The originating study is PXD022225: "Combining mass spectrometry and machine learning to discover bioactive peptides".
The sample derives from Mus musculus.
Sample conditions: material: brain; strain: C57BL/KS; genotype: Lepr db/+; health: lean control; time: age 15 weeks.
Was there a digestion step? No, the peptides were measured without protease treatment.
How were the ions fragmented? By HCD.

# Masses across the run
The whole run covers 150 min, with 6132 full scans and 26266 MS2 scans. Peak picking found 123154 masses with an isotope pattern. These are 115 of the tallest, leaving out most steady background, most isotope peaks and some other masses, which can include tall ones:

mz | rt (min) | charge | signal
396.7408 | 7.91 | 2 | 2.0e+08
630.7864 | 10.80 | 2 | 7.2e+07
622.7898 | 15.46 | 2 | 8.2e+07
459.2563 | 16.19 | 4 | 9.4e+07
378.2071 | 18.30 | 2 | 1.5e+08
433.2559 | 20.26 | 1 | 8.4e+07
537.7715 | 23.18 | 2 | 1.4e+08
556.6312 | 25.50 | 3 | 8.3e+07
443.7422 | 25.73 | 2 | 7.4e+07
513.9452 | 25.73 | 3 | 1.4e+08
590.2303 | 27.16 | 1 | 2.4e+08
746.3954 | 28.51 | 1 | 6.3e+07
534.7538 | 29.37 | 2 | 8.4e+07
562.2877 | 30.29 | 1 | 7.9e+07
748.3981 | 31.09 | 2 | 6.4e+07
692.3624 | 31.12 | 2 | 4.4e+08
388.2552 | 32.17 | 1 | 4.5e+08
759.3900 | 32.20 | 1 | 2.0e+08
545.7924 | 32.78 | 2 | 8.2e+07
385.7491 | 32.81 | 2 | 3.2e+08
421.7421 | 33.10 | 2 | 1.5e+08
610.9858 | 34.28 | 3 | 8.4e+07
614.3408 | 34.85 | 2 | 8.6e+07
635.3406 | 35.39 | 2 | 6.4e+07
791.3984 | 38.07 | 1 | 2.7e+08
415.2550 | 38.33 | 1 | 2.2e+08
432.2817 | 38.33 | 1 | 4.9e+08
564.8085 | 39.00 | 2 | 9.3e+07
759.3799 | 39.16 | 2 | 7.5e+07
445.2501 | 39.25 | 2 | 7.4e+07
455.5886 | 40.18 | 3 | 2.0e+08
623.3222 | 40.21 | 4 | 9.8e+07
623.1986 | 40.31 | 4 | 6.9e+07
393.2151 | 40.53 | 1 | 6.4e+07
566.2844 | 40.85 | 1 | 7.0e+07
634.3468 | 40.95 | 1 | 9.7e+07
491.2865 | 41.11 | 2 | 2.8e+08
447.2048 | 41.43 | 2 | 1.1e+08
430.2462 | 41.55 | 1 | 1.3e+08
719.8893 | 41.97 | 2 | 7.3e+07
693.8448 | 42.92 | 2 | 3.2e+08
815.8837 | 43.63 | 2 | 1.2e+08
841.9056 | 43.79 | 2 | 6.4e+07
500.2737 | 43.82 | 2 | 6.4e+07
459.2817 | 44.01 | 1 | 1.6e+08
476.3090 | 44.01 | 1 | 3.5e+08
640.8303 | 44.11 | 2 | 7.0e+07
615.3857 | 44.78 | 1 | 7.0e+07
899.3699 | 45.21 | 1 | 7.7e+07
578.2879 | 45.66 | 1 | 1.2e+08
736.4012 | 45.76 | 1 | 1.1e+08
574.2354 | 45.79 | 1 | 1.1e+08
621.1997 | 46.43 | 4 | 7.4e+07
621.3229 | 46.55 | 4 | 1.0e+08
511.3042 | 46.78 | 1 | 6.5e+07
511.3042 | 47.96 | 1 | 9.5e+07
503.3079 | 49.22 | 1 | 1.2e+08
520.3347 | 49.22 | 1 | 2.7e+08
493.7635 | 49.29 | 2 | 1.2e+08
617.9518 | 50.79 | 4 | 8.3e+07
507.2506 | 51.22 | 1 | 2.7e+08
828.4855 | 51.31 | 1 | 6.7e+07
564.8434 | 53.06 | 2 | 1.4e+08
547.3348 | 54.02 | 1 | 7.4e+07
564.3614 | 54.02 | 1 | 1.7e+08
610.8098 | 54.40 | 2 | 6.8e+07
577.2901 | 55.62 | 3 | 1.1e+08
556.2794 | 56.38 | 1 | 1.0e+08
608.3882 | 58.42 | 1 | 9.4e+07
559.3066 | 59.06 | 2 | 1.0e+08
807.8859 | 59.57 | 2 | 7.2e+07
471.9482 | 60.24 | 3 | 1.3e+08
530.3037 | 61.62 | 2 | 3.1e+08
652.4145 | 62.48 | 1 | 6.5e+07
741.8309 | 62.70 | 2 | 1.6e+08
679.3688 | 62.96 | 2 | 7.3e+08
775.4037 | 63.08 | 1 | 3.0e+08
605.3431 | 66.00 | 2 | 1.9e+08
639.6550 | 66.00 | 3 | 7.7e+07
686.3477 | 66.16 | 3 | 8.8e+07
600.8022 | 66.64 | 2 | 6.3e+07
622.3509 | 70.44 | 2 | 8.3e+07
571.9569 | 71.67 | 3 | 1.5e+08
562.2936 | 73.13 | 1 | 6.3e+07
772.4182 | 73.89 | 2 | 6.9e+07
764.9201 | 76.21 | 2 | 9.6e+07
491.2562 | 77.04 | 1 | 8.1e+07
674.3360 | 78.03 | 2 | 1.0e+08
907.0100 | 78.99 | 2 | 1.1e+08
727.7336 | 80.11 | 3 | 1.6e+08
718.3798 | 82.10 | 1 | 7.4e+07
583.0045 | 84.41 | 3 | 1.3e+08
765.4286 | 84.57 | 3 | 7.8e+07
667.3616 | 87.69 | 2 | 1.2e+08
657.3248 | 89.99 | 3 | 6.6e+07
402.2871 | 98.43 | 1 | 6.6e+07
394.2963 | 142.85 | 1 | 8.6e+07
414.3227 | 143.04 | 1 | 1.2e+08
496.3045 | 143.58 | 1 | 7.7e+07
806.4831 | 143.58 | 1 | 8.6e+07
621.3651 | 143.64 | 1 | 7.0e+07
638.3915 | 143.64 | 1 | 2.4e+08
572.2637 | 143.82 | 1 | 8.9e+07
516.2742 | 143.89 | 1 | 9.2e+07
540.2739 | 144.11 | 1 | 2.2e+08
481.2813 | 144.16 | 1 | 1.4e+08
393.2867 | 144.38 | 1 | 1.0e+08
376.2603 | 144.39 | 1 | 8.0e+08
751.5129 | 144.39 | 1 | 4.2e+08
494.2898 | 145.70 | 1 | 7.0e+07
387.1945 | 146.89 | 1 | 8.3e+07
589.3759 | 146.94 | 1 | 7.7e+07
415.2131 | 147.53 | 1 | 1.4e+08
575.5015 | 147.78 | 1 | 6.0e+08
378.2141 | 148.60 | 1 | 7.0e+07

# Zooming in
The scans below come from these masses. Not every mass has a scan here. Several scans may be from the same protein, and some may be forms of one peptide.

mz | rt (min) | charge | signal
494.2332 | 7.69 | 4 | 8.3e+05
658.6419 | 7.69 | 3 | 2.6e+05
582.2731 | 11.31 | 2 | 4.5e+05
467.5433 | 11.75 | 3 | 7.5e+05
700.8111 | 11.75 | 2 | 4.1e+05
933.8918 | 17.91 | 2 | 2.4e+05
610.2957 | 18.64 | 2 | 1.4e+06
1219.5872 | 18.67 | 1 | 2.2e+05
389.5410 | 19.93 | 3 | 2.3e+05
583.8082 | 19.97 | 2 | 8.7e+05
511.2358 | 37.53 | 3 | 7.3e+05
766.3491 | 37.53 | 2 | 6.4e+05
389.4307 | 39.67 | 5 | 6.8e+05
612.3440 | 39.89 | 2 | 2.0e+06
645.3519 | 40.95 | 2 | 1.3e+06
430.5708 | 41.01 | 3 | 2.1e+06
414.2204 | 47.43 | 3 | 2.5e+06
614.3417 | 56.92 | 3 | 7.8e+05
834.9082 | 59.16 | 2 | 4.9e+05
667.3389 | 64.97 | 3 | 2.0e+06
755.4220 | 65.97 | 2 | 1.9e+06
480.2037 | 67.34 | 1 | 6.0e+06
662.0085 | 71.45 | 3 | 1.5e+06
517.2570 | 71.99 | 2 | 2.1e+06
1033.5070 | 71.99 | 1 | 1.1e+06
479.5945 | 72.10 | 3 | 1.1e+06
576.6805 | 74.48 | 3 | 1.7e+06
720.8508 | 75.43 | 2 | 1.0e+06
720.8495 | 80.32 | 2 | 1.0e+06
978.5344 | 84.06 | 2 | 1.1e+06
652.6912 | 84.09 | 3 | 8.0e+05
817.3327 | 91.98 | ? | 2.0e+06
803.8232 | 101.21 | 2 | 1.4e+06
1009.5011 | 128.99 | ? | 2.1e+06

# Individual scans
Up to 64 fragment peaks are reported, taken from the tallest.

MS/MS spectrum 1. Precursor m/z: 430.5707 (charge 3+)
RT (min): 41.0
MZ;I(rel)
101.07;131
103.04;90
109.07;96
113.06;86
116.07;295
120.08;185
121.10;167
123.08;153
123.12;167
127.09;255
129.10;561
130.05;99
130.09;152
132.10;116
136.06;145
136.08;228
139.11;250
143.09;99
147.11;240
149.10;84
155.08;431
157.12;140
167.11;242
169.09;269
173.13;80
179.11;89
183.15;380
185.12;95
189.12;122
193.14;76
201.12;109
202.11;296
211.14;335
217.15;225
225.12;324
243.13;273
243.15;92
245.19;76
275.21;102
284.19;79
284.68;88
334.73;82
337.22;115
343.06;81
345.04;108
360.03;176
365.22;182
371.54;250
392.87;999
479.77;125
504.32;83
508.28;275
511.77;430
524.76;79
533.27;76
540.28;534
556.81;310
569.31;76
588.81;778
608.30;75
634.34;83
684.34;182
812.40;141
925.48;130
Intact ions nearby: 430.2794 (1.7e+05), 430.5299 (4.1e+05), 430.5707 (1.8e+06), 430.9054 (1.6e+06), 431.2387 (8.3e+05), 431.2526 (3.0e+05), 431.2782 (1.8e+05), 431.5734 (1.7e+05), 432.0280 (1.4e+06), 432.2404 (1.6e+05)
Peak assignments:
147.11 y1 +K
275.21 y2 +K
569.31 y4 +M(+15.99)F
684.34 y5 +D
812.40 y6 +Q
925.48 y7 +L
511.77 y8(2+) +P
540.28 y9(2+) +G
588.81 y10(2+) +P
392.87 y10(3+)
211.14 b2 +LP
365.22 b4 +GP
129.10 y1-18
130.09 y1-17
479.77 y8-64(2+)
508.28 y9-64(2+)
556.81 y10-64(2+)
183.15 a2
337.22 a4
608.30 internal-PGPLQD
101.07 immonium Q
120.08 immonium F
Call: LPGPLQDM(+15.99)FKK - firm
From: Complexin-1 (Cplx1, P63040) (or a close relative)

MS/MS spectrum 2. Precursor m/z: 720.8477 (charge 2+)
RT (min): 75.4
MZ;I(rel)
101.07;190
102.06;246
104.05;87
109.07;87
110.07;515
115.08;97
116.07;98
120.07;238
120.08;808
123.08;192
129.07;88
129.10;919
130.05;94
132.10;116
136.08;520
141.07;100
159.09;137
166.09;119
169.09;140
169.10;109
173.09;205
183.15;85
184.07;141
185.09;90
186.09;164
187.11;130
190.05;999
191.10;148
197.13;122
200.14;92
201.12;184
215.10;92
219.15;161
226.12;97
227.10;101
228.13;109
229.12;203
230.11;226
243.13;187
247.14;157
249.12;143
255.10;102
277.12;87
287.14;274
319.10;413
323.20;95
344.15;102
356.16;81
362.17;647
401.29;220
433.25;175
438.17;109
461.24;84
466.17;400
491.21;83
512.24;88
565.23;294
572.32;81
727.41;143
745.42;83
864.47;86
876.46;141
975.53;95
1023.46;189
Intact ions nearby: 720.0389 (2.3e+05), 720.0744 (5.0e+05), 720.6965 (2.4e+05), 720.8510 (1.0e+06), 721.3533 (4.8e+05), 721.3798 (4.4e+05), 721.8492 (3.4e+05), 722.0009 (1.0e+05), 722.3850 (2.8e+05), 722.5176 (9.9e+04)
Peak assignments:
120.07 y1 +T
191.10 y2 +A
745.42 y8
876.46 y9 +M
975.53 y10 +V
190.05 b1 +(+42.01)-M(+15.99)
319.10 b2 +E
466.17 b3 +F
565.23 b4 +V
1023.46 b8
512.24 b8(2+)
102.06 y1-18
173.09 y2-18
230.11 y3-18
287.14 y4-18
727.41 y8-18
255.10 b2-64
438.17 a3
129.07 internal-GA
186.09 internal-GGA
219.15 internal-FV-28
228.13 internal-LGG
247.14 internal-FV
249.12 internal-EF-28
277.12 internal-EF
101.07 immonium Q
104.05 immonium M
120.08 immonium F
Call: (+42.01)-M(+15.99)EFVMKQALGGAT - firm
From: Complexin-1 (Cplx1, P63040)

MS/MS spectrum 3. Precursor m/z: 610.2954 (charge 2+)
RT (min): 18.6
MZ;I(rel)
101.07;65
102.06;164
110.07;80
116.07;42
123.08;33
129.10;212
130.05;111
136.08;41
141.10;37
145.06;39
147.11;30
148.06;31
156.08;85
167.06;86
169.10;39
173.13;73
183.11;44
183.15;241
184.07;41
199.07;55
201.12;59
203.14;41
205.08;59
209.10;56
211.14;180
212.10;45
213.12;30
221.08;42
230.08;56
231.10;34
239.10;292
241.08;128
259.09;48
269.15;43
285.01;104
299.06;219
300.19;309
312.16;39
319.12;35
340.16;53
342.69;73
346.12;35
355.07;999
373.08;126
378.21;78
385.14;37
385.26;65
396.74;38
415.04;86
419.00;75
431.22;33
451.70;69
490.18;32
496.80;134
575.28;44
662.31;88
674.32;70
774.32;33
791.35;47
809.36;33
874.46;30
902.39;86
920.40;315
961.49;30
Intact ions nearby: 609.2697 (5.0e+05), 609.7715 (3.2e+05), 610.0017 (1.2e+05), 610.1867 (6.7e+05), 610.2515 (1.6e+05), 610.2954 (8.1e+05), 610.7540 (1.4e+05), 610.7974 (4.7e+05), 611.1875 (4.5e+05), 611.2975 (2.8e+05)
Peak assignments:
203.14 y2 +LA
300.19 y3 +P
874.46 y9
961.49 y10 +S
130.05 b1 +(+42.01)-S
259.09 b2 +E
346.12 b3 +S
490.18 b5 +GS
920.40 b9
241.08 b2-18
385.14 b4-18
774.32 b8-18
902.39 b9-18
451.70 b9-18(2+)
102.06 a1
231.10 a2
431.22 internal-KSSQ
101.07 immonium Q
Call: (+42.01)-SESGSKSSQPLA - firm
From: High mobility group protein HMG-I/HMG-Y (Hmga1, P17095)

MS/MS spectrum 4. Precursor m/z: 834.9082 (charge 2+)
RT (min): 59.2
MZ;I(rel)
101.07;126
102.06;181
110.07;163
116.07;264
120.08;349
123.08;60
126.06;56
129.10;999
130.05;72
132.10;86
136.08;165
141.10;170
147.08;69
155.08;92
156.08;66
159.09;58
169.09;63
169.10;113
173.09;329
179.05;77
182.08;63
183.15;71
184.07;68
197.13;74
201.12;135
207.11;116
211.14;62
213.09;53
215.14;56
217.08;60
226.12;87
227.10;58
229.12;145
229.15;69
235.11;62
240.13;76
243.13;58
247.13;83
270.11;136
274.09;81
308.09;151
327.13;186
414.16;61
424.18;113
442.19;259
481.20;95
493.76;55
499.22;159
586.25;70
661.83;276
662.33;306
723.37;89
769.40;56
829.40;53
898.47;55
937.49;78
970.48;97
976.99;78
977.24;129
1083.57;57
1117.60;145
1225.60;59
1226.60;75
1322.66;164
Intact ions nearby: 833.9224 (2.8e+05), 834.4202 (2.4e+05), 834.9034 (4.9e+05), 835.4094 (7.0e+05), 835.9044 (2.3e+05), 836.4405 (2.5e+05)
Peak assignments:
116.07 y1 +P
173.09 y2 +G
442.19 y5 +PGD
499.22 y6 +G
586.25 y7 +S
211.14 b2 +LP
970.48 b10
1083.57 b11 +L
155.08 y2-18
270.11 y3-18
327.13 y4-18
424.18 y5-18
481.20 y6-18
183.15 a2
101.07 immonium Q
102.06 immonium E
Call: LPSAGLSSQELSGPGDGP - good
From: Transcription intermediary factor 1-beta (Trim28, Q62318)

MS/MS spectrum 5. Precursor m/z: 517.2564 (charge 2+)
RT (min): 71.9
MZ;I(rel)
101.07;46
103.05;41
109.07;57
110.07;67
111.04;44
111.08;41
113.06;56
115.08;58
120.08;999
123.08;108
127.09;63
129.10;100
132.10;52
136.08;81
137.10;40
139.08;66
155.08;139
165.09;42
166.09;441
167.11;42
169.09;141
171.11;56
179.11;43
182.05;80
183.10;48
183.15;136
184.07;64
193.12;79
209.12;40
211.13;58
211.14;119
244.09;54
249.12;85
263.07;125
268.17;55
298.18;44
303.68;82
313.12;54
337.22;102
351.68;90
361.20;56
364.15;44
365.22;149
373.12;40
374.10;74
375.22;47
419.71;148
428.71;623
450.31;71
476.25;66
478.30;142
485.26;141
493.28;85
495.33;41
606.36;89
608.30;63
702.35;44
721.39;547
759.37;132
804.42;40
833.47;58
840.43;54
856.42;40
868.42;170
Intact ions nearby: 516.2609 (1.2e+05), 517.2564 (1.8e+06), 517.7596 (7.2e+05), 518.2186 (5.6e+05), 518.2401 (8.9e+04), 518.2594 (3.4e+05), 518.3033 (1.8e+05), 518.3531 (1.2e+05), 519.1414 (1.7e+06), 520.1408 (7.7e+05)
Against scan 1, the neutral mass is about 256.19 Da lighter. Shared peaks include scan 1's b2 and b4. Shifted by that mass: scan 1's y4 to 313.12 (y2 here).
Peak assignments:
166.09 y1 +F
313.12 y2 +M(+15.99)
211.14 b2 +LP
268.17 b3 +G
365.22 b4 +P
478.30 b5 +L
606.36 b6 +Q
721.39 b7 +D
868.42 b8 +M(+15.99)
249.12 y2-64
364.15 y3-64
702.35 y6-64
759.37 y7-64
856.42 y8-64
804.42 b8-64
183.15 a2
337.22 a4
450.31 a5
840.43 a8
485.26 parent-64(2+)
127.09 internal-PG-28
155.08 internal-PG
244.09 internal-QD
263.07 internal-DM(+15.99)
493.28 internal-PGPLQ
608.30 internal-PGPLQD
101.07 immonium Q
120.08 immonium F
Call: LPGPLQDM(+15.99)F - firm
From: Complexin-1 (Cplx1, P63040) (or a close relative)

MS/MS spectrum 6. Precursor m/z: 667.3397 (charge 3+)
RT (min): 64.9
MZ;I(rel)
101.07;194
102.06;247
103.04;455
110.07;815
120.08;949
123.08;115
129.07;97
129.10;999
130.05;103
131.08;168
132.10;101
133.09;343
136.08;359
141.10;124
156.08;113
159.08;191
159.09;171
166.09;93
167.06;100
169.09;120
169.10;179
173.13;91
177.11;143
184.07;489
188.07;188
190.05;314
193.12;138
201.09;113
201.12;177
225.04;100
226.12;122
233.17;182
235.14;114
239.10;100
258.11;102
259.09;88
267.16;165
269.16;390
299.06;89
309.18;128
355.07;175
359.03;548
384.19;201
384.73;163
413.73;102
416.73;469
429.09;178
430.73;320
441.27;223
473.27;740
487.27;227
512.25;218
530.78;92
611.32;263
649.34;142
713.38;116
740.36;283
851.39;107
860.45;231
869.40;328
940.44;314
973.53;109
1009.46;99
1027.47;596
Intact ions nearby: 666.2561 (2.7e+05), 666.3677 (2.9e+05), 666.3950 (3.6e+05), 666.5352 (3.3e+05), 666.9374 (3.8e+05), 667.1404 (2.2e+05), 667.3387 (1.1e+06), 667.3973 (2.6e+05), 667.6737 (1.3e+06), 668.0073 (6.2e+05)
Peak assignments:
132.10 y1 +L
269.16 y2 +H
384.19 y3 +D
512.25 y4 +Q
611.32 y5 +V
740.36 y6 +E
869.40 y7 +E
940.44 y8 +A
1027.47 y9 +S
190.05 b1 +(+42.01)-M(+15.99)
713.38 b6
860.45 b7 +F
430.73 b7(2+)
973.53 b8 +L
487.27 b8(2+)
530.78 b9(2+) +S
851.39 y7-18
1009.46 y9-18
101.07 immonium Q
102.06 immonium E
110.07 immonium H
120.08 immonium F
Call: (+42.01)-M(+15.99)KRAPAFLSAEEVQDHL - firm
From: Ketimine reductase mu-crystallin (Crym, O54983)

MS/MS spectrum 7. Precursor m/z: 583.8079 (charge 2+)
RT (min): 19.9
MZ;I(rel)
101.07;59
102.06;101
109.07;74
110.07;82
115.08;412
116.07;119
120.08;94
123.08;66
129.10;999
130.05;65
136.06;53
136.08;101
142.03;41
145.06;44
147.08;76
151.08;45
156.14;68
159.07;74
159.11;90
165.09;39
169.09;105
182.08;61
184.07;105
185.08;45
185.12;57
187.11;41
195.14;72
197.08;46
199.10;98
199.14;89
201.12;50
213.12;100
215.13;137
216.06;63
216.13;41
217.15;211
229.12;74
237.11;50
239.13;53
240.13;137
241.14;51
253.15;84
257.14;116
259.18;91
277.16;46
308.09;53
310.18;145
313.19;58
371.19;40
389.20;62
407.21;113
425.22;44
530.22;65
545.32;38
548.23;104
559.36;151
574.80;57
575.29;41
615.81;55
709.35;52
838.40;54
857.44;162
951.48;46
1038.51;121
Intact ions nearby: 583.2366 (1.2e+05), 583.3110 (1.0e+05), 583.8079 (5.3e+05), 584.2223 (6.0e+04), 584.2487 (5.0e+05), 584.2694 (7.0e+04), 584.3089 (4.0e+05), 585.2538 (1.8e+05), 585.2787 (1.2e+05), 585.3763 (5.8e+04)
Peak assignments:
182.08 y1 +Y
310.18 y2 +K
709.35 y6
838.40 y7 +E
951.48 y8 +L
1038.51 y9 +S
216.13 b2 +KS
857.44 b8
574.80 parent-18(2+)
575.29 parent-17(2+)
101.07 immonium Q
102.06 immonium E
136.08 immonium Y
Call: KSLEAQAEKY - good
From: Tropomyosin alpha-3 chain (Tpm3, P21107) (or a close relative)

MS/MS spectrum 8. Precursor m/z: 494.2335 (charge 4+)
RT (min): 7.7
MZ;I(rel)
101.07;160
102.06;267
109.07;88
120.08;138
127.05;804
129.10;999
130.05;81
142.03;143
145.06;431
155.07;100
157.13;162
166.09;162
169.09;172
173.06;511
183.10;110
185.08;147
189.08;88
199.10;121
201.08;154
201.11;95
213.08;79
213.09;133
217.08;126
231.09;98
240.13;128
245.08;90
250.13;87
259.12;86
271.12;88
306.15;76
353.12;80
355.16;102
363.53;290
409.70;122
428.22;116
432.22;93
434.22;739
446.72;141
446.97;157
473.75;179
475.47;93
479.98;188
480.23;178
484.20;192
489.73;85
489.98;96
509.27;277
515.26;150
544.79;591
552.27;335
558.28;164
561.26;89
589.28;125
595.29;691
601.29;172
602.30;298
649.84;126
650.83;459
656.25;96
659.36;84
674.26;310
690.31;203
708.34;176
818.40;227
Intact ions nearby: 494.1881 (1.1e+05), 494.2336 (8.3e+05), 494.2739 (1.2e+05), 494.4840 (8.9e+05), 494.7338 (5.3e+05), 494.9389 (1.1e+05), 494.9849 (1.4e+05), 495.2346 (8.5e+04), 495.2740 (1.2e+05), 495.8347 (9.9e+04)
Peak assignments:
432.22 y3 +ERQ
561.26 y4 +E
690.31 y5 +E
818.40 y6 +K
409.70 y6(2+)
473.75 y7(2+) +K
509.27 y8(2+) +A
544.79 y9(2+) +A
363.53 y9(3+)
602.30 y10(2+) +D
650.83 y11(2+) +P
434.22 y11(3+)
708.34 y12(2+) +D
515.26 y13(3+) +K
558.28 y14(3+) +E
601.29 y15(3+) +E
479.98 y16(4+) +D
173.06 b2 +GD
674.26 b6
130.05 y1-17
271.12 b5-18(2+)
656.25 b6-18
145.06 a2
489.73 parent-18(4+)
489.98 parent-17(4+)
213.09 internal-DP
217.08 internal-DE-28
245.08 internal-DE
355.16 internal-PDAA
101.07 immonium Q
102.06 immonium E
480.23 y16(4+) isotope
Call: GDEEKDPDAAKKEEERQ - firm
From: Complexin-1 (Cplx1, P63040)

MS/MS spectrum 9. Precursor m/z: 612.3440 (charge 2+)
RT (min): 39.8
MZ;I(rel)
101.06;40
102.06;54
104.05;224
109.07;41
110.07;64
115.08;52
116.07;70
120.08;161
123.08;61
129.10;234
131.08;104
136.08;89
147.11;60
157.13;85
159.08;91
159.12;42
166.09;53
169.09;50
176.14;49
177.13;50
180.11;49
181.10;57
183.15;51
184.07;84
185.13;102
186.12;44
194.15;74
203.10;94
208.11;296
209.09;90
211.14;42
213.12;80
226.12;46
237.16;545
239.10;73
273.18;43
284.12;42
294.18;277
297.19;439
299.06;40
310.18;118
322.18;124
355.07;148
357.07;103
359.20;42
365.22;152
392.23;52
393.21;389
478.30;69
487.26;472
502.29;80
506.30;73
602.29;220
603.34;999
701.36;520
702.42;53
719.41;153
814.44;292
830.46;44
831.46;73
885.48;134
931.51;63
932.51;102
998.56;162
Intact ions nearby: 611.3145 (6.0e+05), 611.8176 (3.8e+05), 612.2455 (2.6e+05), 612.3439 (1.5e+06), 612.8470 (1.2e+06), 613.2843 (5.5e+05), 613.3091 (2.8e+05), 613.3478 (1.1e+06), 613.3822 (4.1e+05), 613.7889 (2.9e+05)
Peak assignments:
203.10 y2 +PS
359.20 y3 +R
487.26 y4 +Q
602.29 y5 +D
701.36 y6 +V
814.44 y7 +I
885.48 y8 +A
998.56 y9 +L
226.12 b2 +QP
208.11 b2-18
209.09 b2-17
322.18 b3-17
392.23 b4-18
393.21 b4-17
506.30 b5-17
719.41 b7-18
502.29 b9-18(2+)
603.34 parent-18(2+)
157.13 internal-LA-28
183.15 internal-PL-28
185.13 internal-LA
211.14 internal-PL
Call: QPLAIVDQRPS - firm
From: Gap junction alpha-1 protein (Gja1, P23242)

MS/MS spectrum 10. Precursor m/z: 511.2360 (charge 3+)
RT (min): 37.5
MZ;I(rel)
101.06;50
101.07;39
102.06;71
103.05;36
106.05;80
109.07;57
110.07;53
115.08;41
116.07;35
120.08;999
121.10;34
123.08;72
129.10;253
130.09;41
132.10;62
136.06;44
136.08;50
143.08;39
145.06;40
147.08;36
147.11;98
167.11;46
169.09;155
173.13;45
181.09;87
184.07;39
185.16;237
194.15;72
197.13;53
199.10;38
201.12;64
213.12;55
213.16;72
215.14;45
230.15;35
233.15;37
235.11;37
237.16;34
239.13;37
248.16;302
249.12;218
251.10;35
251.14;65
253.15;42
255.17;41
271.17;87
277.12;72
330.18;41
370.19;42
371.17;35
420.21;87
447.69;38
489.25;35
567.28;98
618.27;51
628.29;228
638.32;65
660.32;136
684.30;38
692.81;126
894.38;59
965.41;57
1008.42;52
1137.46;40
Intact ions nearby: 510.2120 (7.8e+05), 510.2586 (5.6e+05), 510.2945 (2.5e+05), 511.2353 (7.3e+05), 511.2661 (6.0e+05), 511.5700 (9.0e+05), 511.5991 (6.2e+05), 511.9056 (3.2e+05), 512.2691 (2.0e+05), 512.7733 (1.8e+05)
Peak assignments:
147.11 y1 +K
248.16 y2 +T
420.21 y4 +GD
567.28 y5 +F
638.32 y6 +A
628.29 y11(2+)
692.81 y12(2+) +E
277.12 b2 +FE
894.38 b7
447.69 b7(2+)
965.41 b8 +A
129.10 y1-18
130.09 y1-17
230.15 y2-18
116.07 y2-17(2+)
684.30 y12-17(2+)
249.12 a2
102.06 immonium E
120.08 immonium F
Call: FETRMNDAFGDTK - firm
From: Transcription intermediary factor 1-beta (Trim28, Q62318)

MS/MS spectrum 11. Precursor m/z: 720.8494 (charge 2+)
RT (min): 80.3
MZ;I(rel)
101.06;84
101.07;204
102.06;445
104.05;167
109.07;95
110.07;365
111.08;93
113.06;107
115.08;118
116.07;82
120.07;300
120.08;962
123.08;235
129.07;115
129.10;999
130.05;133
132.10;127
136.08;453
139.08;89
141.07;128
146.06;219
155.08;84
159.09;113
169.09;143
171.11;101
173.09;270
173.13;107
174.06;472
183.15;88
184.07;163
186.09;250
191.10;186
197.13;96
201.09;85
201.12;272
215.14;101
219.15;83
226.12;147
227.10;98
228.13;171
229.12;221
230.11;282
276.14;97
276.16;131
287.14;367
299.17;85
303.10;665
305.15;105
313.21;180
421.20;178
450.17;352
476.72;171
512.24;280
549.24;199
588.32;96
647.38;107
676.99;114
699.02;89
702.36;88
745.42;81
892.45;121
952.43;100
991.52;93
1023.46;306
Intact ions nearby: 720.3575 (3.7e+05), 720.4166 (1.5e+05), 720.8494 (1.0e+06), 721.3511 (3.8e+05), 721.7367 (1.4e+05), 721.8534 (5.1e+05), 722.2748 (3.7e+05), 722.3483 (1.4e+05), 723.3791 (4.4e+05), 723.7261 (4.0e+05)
Same precursor as scan 2, but 5 min later. A modification may sit on another residue here, which would move the fragments between the two sites. Shared peaks include scan 2's b8, b8(2+), y1, y2 and y8.
Peak assignments:
120.07 y1 +T
191.10 y2 +A
305.15 y4 +GG
745.42 y8
892.45 y9 +M(+15.99)
991.52 y10 +V
174.06 b1 +(+42.01)-M
303.10 b2 +E
450.17 b3 +F
549.24 b4 +V
952.43 b7 +M(+15.99)KQ
476.72 b7(2+)
1023.46 b8 +A
512.24 b8(2+)
102.06 y1-18
173.09 y2-18
230.11 y3-18
287.14 y4-18
146.06 a1
129.07 internal-GA
171.11 internal-LG
186.09 internal-GGA
228.13 internal-LGG
276.14 internal-M(+15.99)K
299.17 internal-ALGG
101.07 immonium Q
104.05 immonium M
120.08 immonium F
Call: (+42.01)-MEFVM(+15.99)KQALGGAT - firm
From: Complexin-1 (Cplx1, P63040)

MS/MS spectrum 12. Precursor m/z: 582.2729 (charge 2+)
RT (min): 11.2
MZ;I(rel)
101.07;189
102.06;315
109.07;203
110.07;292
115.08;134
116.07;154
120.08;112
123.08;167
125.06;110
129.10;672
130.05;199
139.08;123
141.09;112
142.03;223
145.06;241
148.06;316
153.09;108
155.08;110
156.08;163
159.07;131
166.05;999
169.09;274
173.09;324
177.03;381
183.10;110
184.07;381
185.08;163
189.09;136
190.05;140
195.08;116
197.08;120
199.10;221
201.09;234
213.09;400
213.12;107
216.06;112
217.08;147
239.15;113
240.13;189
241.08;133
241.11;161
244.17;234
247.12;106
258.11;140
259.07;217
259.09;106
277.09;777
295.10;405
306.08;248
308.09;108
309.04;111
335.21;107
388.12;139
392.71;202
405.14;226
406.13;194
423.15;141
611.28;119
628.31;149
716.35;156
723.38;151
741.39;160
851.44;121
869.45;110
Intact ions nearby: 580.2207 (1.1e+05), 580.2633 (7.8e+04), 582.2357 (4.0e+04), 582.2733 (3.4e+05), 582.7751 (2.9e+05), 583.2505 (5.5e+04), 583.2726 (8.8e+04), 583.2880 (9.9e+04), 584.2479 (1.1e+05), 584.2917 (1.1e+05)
Peak assignments:
166.05 y1 +M(+15.99)
295.10 y2 +E
423.15 y3 +Q
628.31 b7
741.39 b8 +L
869.45 b9 +Q
277.09 y2-18
405.14 y3-18
406.13 y3-17
239.15 b2-18
240.13 b2-17
611.28 b7-17
723.38 b8-18
851.44 b9-18
101.07 a1
102.06 immonium E
Call: QKGDGAALQEM(+15.99) - good

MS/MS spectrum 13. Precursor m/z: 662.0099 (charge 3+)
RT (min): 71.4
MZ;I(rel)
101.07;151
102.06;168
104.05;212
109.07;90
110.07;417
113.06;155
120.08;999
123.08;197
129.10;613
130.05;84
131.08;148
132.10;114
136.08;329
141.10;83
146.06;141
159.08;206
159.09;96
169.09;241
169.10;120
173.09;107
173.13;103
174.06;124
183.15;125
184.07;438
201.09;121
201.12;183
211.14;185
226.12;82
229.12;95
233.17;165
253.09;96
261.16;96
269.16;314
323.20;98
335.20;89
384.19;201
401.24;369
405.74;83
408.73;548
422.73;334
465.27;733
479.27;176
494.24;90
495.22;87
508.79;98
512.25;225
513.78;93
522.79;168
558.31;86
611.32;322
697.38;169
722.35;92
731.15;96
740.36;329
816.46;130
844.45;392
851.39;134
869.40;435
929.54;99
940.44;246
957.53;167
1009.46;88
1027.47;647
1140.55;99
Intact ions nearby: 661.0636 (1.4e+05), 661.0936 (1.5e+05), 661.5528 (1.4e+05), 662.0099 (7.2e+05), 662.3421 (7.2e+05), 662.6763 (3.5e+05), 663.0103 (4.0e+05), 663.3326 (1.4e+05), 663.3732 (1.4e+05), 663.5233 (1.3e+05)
Against scan 6, the neutral mass is about 15.99 Da lighter. Shared peaks include that scan's y2, y3, y4, y5, y6, y7, y8 and y9. Shifted by that mass, divided by the ion's charge: that scan's b1 to 174.06, b6 to 697.38, b7 to 844.45, b7(2+) to 422.73, b8 to 957.53.
Peak assignments:
132.10 y1 +L
269.16 y2 +H
384.19 y3 +D
512.25 y4 +Q
611.32 y5 +V
740.36 y6 +E
869.40 y7 +E
940.44 y8 +A
1027.47 y9 +S
1140.55 y10 +L
174.06 b1 +(+42.01)-M
697.38 b6
844.45 b7 +F
422.73 b7(2+)
957.53 b8 +L
479.27 b8(2+)
522.79 b9(2+) +S
558.31 b10(2+) +A
494.24 y4-18
495.22 y4-17
722.35 y6-18
851.39 y7-18
1009.46 y9-18
513.78 b9-18(2+)
146.06 a1
816.46 a7
929.54 a8
131.08 internal-SA-28
141.10 internal-AP-28
159.08 internal-SA
169.10 internal-AP
173.09 internal-AE-28
173.13 internal-LS-28
201.09 internal-AE
201.12 internal-LS
229.12 internal-EV
233.17 internal-FL-28
253.09 internal-DH
261.16 internal-FL
101.07 immonium Q
102.06 immonium E
104.05 immonium M
110.07 immonium H
120.08 immonium F
Call: (+42.01)-MKRAPAFLSAEEVQDHL - firm
From: Ketimine reductase mu-crystallin (Crym, O54983)

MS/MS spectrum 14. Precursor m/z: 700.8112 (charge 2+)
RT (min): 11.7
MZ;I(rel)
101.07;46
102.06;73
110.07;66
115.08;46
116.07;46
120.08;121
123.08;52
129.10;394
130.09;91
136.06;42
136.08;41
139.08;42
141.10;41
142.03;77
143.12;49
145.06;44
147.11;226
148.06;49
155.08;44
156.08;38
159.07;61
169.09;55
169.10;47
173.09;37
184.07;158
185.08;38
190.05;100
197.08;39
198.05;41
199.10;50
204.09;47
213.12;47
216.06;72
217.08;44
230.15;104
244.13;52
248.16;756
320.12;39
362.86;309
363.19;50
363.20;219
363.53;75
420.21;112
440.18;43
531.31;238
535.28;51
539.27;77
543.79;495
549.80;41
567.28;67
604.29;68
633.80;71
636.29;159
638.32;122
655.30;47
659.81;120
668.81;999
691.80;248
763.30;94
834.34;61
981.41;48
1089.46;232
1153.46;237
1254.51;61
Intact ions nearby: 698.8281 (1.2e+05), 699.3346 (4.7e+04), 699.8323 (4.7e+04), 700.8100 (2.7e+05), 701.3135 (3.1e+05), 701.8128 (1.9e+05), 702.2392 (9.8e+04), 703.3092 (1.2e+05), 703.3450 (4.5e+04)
Compared with scan 10, the neutral mass is about 131.08 Da lighter. The peaks in common include scan 10's y1, y2, y4, y5 and y6. Moved by the same mass: that scan's b7 to 763.30 (b6 here), b8 to 834.34 (b7 here).
Peak assignments:
147.11 y1 +K
248.16 y2 +T
363.19 y3 +D
420.21 y4 +G
567.28 y5 +F
638.32 y6 +A
636.29 y11(2+)
763.30 b6
834.34 b7 +A
981.41 b8 +F
1153.46 b10 +GD
1254.51 b11 +T
129.10 y1-18
130.09 y1-17
230.15 y2-18
604.29 y11-64(2+)
1089.46 b10-64
102.06 a1
668.81 parent-64(2+)
691.80 parent-18(2+)
320.12 internal-FGD
120.08 immonium F
Call: ETRM(+15.99)NDAFGDTK - firm
From: Transcription intermediary factor 1-beta (Trim28, Q62318)

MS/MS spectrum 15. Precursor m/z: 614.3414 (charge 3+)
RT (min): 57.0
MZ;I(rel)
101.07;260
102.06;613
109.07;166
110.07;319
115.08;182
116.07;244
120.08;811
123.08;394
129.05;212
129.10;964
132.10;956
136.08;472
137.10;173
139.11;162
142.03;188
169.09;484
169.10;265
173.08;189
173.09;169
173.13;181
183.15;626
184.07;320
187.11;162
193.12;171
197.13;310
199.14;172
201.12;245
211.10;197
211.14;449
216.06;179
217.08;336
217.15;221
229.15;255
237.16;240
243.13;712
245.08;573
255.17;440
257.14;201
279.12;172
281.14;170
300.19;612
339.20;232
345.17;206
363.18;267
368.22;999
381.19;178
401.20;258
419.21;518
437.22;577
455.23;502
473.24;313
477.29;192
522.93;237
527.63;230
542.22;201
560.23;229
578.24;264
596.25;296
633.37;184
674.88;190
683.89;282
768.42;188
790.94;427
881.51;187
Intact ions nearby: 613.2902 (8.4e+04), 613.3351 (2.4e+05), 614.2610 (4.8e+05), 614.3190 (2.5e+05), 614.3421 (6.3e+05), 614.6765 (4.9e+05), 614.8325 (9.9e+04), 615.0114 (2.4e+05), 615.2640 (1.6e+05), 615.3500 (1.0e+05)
Peak assignments:
132.10 y1 +L
211.14 b2 +PL
339.20 b3 +Q
768.42 b7
881.51 b8 +L
633.37 b12(2+)
683.89 b13(2+) +T
790.94 b15(2+) +VD
243.13 y2-18
674.88 b13-18(2+)
183.15 a2
101.07 immonium Q
102.06 immonium E
Call: PLQSKDVLKNAATVDEL - firm
From: SH3-containing GRB2-like protein 3-interacting protein 1 (Sgip1, Q8VD37)

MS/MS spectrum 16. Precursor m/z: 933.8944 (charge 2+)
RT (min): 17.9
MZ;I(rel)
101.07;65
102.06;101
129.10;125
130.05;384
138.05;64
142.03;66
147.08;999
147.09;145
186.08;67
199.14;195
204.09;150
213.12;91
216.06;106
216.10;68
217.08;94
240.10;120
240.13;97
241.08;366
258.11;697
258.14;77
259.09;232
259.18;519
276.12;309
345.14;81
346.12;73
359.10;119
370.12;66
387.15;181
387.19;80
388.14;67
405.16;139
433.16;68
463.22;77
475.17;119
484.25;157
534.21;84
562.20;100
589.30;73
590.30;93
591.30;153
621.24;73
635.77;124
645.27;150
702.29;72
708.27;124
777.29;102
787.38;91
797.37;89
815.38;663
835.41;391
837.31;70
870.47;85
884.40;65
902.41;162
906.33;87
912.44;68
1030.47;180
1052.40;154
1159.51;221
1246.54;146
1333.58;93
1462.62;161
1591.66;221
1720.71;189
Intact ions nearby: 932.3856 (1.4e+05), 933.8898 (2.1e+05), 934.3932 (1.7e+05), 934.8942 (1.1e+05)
Peak assignments:
147.08 y1 +Q
276.12 y2 +E
405.16 y3 +E
534.21 y4 +E
621.24 y5 +S
708.27 y6 +S
837.31 y7 +E
1052.40 y9 +SQ
258.14 b2 +KE
387.19 b3 +E
645.27 b5 +EE
702.29 b6 +G
815.38 b7 +I
902.41 b8 +S
1030.47 b9 +Q
1159.51 b10 +E
1246.54 b11 +S
1333.58 b12 +S
1462.62 b13 +E
1591.66 b14 +E
1720.71 b15 +E
130.05 y1-17
258.11 y2-18
259.09 y2-17
387.15 y3-18
388.14 y3-17
240.13 b2-18
797.37 b7-18
884.40 b8-18
787.38 a7
216.10 internal-SQ
217.08 internal-ES
345.14 internal-SQE
346.12 internal-SEE
433.16 internal-ESSE
475.17 internal-SEEE
101.07 immonium Q
102.06 immonium E
Call: KEEEEGISQESSEEEQ - firm
From: High mobility group protein HMG-I/HMG-Y (Hmga1, P17095)

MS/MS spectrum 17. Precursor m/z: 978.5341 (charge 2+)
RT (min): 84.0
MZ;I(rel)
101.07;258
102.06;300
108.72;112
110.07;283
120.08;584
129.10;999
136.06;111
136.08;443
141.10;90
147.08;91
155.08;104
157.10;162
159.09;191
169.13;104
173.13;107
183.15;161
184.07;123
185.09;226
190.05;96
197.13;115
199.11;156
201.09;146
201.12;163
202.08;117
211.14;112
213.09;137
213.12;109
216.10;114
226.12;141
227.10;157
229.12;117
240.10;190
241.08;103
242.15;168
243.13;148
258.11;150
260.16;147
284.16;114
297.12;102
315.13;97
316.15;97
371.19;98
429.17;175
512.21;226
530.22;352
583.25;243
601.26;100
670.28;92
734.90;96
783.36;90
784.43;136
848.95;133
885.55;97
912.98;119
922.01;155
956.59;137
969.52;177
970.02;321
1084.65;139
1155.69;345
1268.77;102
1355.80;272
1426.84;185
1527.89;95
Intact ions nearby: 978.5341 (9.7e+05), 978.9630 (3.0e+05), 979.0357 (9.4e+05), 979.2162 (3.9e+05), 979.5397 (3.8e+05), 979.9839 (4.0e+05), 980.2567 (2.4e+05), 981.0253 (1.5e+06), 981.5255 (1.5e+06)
Peak assignments:
260.16 y2 +QL
885.55 y7
956.59 y8 +A
1084.65 y9 +Q
1155.69 y10 +A
1268.77 y11 +I
1355.80 y12 +S
1426.84 y13 +A
1527.89 y14 +T
922.01 y17(2+) +SNN
201.09 b2 +(+42.01)-AS
315.13 b3 +N
429.17 b4 +N
530.22 b5 +T
601.26 b6 +A
734.90 b14(2+)
784.43 b15(2+) +V
848.95 b16(2+) +E
912.98 b17(2+) +Q
242.15 y2-18
243.13 y2-17
371.19 y3-18
297.12 b3-18
512.21 b5-18
583.25 b6-18
670.28 b7-18
783.36 b8-18
969.52 parent-18(2+)
970.02 parent-17(2+)
101.07 immonium Q
102.06 immonium E
Call: (+42.01)-ASNNTASIAQARKLVEQL - firm
From: Guanine nucleotide-binding protein G(I)/G(S)/G(O) subunit gamma-2 (Gng2, P63213)

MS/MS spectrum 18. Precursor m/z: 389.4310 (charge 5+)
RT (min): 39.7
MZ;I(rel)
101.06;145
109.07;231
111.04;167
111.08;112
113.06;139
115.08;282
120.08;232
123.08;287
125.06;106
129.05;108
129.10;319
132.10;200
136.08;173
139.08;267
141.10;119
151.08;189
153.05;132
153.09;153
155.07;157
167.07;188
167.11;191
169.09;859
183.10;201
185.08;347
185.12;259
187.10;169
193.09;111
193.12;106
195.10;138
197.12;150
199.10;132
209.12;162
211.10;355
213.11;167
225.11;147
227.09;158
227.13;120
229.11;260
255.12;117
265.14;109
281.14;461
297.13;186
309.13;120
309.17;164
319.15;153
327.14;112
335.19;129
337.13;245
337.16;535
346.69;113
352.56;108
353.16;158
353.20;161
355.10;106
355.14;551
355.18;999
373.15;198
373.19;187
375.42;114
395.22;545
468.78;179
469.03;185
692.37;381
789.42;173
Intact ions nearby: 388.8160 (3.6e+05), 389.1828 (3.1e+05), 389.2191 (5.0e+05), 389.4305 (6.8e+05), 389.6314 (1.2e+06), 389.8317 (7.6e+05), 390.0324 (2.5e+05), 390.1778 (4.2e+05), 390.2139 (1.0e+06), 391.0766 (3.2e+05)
Peak assignments: none made
Call: no peptide assigned

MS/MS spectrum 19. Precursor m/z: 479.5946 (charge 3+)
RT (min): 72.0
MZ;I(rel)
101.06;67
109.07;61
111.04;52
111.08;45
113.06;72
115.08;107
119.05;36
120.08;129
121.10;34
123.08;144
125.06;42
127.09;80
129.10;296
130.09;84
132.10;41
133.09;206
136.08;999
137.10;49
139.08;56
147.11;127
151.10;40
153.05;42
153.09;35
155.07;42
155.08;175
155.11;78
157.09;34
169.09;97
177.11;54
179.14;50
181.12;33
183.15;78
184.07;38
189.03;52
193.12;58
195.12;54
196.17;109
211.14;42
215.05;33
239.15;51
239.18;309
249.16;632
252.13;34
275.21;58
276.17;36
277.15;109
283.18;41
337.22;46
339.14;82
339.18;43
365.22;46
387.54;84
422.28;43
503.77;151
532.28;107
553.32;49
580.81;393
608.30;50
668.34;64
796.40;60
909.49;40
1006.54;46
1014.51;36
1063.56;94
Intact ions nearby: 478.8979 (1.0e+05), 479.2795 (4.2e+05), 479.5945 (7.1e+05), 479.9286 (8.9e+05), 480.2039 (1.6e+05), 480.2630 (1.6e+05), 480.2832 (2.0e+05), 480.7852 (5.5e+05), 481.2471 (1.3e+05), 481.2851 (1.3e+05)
Peak assignments:
147.11 y1 +K
275.21 y2 +K
422.28 y3 +F
553.32 y4 +M
668.34 y5 +D
796.40 y6 +Q
909.49 y7 +L
1006.54 y8 +P
503.77 y8(2+)
1063.56 y9 +G
532.28 y9(2+)
580.81 y10(2+) +P
387.54 y10(3+)
277.15 b2 +YL
129.10 y1-18
130.09 y1-17
249.16 a2
127.09 internal-PG-28
155.08 internal-PG
183.15 internal-LP-28
211.14 internal-LP
252.13 internal-PGP
276.17 internal-FK
365.22 internal-LPGP
608.30 internal-PGPLQD
120.08 immonium F
136.08 immonium Y
Call: YLPGPLQDMFKK - firm
From: Complexin-1 (Cplx1, P63040) (or a close relative)

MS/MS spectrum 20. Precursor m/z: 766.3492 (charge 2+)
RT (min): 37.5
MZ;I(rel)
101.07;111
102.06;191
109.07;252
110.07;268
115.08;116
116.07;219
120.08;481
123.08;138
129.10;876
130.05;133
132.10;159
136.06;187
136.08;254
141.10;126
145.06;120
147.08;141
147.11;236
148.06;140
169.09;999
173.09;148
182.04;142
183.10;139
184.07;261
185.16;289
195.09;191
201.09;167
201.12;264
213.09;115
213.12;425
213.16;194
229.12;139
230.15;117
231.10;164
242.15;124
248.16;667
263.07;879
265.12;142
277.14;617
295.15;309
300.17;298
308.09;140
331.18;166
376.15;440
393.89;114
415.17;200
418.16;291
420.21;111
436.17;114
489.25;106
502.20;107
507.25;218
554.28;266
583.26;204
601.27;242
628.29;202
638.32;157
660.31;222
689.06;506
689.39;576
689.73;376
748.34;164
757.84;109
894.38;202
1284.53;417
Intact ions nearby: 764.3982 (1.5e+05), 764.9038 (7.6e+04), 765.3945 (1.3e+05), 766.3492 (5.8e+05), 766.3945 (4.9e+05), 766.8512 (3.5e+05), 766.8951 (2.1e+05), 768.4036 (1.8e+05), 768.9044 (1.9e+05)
Same neutral mass as scan 10, at another charge and at about the same time. The peaks in common include scan 10's b7, y1, y2, y4, y6 and y11(2+).
Peak assignments:
147.11 y1 +K
248.16 y2 +T
420.21 y4 +GD
638.32 y6 +AF
628.29 y11(2+)
894.38 b7
1284.53 b11
129.10 y1-18
230.15 y2-18
757.84 parent-17(2+)
102.06 immonium E
120.08 immonium F
Call: FETRMNDAFGDTK - good
From: Transcription intermediary factor 1-beta (Trim28, Q62318)

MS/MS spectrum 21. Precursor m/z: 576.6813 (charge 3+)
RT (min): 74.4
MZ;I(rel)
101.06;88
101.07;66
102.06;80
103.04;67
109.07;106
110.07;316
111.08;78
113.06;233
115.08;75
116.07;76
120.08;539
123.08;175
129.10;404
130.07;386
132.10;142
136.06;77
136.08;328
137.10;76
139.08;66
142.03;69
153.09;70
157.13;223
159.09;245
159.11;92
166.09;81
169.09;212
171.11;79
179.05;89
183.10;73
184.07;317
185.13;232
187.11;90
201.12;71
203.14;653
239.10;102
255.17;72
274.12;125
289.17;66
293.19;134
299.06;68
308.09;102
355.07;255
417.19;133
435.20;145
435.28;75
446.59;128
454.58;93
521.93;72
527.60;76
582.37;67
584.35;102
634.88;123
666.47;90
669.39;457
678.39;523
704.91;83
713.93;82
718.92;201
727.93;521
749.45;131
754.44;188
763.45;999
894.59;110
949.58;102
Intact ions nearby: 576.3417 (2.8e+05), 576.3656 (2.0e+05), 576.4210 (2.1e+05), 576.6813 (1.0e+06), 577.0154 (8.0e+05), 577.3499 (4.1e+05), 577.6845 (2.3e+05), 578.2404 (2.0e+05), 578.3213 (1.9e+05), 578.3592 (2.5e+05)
Peak assignments:
203.14 y2 +LA
582.37 b5
894.59 b8 +KLA
584.35 b10(2+) +SW
634.88 b11(2+) +T
678.39 b12(2+) +S
727.93 b13(2+) +V
763.45 b14(2+) +A
185.13 y2-18
669.39 b12-18(2+)
718.92 b13-18(2+)
754.44 b14-18(2+)
159.09 immonium W
Call: (+42.01)-ARKALKLASWTSVALA - good
From: AarF domain-containing protein kinase 1 (Adck1, Q9D0L4)

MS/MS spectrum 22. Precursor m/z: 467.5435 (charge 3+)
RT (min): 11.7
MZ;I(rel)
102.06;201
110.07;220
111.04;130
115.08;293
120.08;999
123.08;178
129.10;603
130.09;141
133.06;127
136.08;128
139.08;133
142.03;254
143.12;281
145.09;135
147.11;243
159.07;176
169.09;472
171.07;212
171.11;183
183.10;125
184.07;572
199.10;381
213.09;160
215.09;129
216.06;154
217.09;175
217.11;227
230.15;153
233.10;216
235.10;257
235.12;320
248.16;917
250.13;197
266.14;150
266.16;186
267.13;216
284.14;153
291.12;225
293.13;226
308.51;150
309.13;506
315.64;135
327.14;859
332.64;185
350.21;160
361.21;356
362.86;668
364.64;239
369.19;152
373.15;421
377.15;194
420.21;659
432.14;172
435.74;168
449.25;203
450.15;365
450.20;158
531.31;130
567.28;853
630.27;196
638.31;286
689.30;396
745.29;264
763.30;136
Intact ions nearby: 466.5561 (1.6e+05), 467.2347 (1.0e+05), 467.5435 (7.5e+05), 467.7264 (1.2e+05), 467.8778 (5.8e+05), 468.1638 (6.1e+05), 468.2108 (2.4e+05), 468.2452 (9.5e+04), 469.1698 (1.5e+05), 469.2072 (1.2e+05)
The same neutral mass as scan 14, at another charge and at about the same time. Recurring here: scan 14's b6, y1, y2, y4, y5 and y6.
Peak assignments:
147.11 y1 +K
248.16 y2 +T
420.21 y4 +GD
567.28 y5 +F
284.14 y5(2+)
638.31 y6 +A
763.30 b6
129.10 y1-18
130.09 y1-17
230.15 y2-18
213.09 b2-18
369.19 b3-18
630.27 b5-18
315.64 b5-18(2+)
745.29 b6-18
373.15 b6-18(2+)
102.06 a1
120.08 immonium F
Call: ETRM(+15.99)NDAFGDTK - good
From: Transcription intermediary factor 1-beta (Trim28, Q62318)

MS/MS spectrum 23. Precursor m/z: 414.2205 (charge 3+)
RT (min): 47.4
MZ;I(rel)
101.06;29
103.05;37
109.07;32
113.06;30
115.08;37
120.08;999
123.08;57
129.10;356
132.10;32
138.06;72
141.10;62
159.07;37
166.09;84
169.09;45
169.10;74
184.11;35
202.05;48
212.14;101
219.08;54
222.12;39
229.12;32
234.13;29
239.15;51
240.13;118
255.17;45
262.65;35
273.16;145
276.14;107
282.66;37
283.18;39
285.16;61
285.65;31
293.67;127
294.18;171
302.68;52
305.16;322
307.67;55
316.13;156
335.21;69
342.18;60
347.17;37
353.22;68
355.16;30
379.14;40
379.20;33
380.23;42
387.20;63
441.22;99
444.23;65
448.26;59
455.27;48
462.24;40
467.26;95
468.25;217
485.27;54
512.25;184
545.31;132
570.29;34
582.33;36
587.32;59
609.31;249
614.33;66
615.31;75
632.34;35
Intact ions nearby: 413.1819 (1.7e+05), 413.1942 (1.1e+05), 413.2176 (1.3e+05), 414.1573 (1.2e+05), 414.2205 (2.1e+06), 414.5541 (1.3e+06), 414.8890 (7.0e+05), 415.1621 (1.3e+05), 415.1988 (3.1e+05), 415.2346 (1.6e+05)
Peak assignments: none made
Call: unknown

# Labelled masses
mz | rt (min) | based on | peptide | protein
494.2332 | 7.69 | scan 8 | GDEEKDPDAAKKEEERQ | Cplx1
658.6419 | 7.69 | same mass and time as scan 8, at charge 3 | GDEEKDPDAAKKEEERQ | Cplx1
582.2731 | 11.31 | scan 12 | QKGDGAALQEM(+15.99) | -
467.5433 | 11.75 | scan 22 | ETRM(+15.99)NDAFGDTK | Trim28
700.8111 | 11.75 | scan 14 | ETRM(+15.99)NDAFGDTK | Trim28
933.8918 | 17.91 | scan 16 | KEEEEGISQESSEEEQ | Hmga1
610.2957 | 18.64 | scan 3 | (+42.01)-SESGSKSSQPLA | Hmga1
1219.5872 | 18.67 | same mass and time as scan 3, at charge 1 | (+42.01)-SESGSKSSQPLA | Hmga1
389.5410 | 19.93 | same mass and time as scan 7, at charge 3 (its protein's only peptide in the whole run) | KSLEAQAEKY | Tpm3 (or a close relative) (rests on one peptide)
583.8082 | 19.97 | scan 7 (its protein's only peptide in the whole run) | KSLEAQAEKY | Tpm3 (or a close relative) (rests on one peptide)
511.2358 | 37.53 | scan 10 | FETRMNDAFGDTK | Trim28
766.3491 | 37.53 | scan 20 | FETRMNDAFGDTK | Trim28
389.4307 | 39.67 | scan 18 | unknown | -
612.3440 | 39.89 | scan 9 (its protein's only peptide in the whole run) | QPLAIVDQRPS | Gja1 (rests on one peptide)
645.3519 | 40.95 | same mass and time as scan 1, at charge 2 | LPGPLQDM(+15.99)FKK | Cplx1 (or a close relative)
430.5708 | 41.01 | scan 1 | LPGPLQDM(+15.99)FKK | Cplx1 (or a close relative)
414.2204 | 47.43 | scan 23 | unknown | -
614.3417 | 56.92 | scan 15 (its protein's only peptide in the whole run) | PLQSKDVLKNAATVDEL | Sgip1 (rests on one peptide)
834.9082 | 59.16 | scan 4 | LPSAGLSSQELSGPGDGP | Trim28
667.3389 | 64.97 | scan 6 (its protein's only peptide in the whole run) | (+42.01)-M(+15.99)KRAPAFLSAEEVQDHL | Crym (rests on one peptide)
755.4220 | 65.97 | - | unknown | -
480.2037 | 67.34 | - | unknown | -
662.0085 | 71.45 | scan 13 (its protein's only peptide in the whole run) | (+42.01)-MKRAPAFLSAEEVQDHL | Crym (rests on one peptide)
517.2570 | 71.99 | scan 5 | LPGPLQDM(+15.99)F | Cplx1 (or a close relative)
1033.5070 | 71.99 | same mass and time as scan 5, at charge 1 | LPGPLQDM(+15.99)F | Cplx1 (or a close relative)
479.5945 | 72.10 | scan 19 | YLPGPLQDMFKK | Cplx1 (or a close relative)
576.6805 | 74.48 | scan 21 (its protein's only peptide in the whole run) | (+42.01)-ARKALKLASWTSVALA | Adck1 (rests on one peptide)
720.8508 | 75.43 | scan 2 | (+42.01)-M(+15.99)EFVMKQALGGAT | Cplx1
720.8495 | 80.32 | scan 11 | (+42.01)-MEFVM(+15.99)KQALGGAT | Cplx1
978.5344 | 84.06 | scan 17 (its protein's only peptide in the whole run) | (+42.01)-ASNNTASIAQARKLVEQL | Gng2 (rests on one peptide)
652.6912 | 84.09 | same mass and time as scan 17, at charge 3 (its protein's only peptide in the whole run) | (+42.01)-ASNNTASIAQARKLVEQL | Gng2 (rests on one peptide)
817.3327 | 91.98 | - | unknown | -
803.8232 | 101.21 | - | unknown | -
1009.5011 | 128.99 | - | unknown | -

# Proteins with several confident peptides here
- Scans 1, 2, 5, 8, 11 and 19: 5 peptides of Complexin-1 (Cplx1, P63040). These scans cover residues 1-13, 22-38 and 123-134 of its 134 residues. 3 of the peptides could also come from a close relative.
- Scans 3 and 16: 2 peptides of High mobility group protein HMG-I/HMG-Y (Hmga1, P17095). These scans cover residues 2-13 and 92-107 of its 107 residues.
- Scans 4, 10, 14, 20 and 22: 3 peptides of Transcription intermediary factor 1-beta (Trim28, Q62318). These scans cover residues 792-804 and 817-834 of its 834 residues.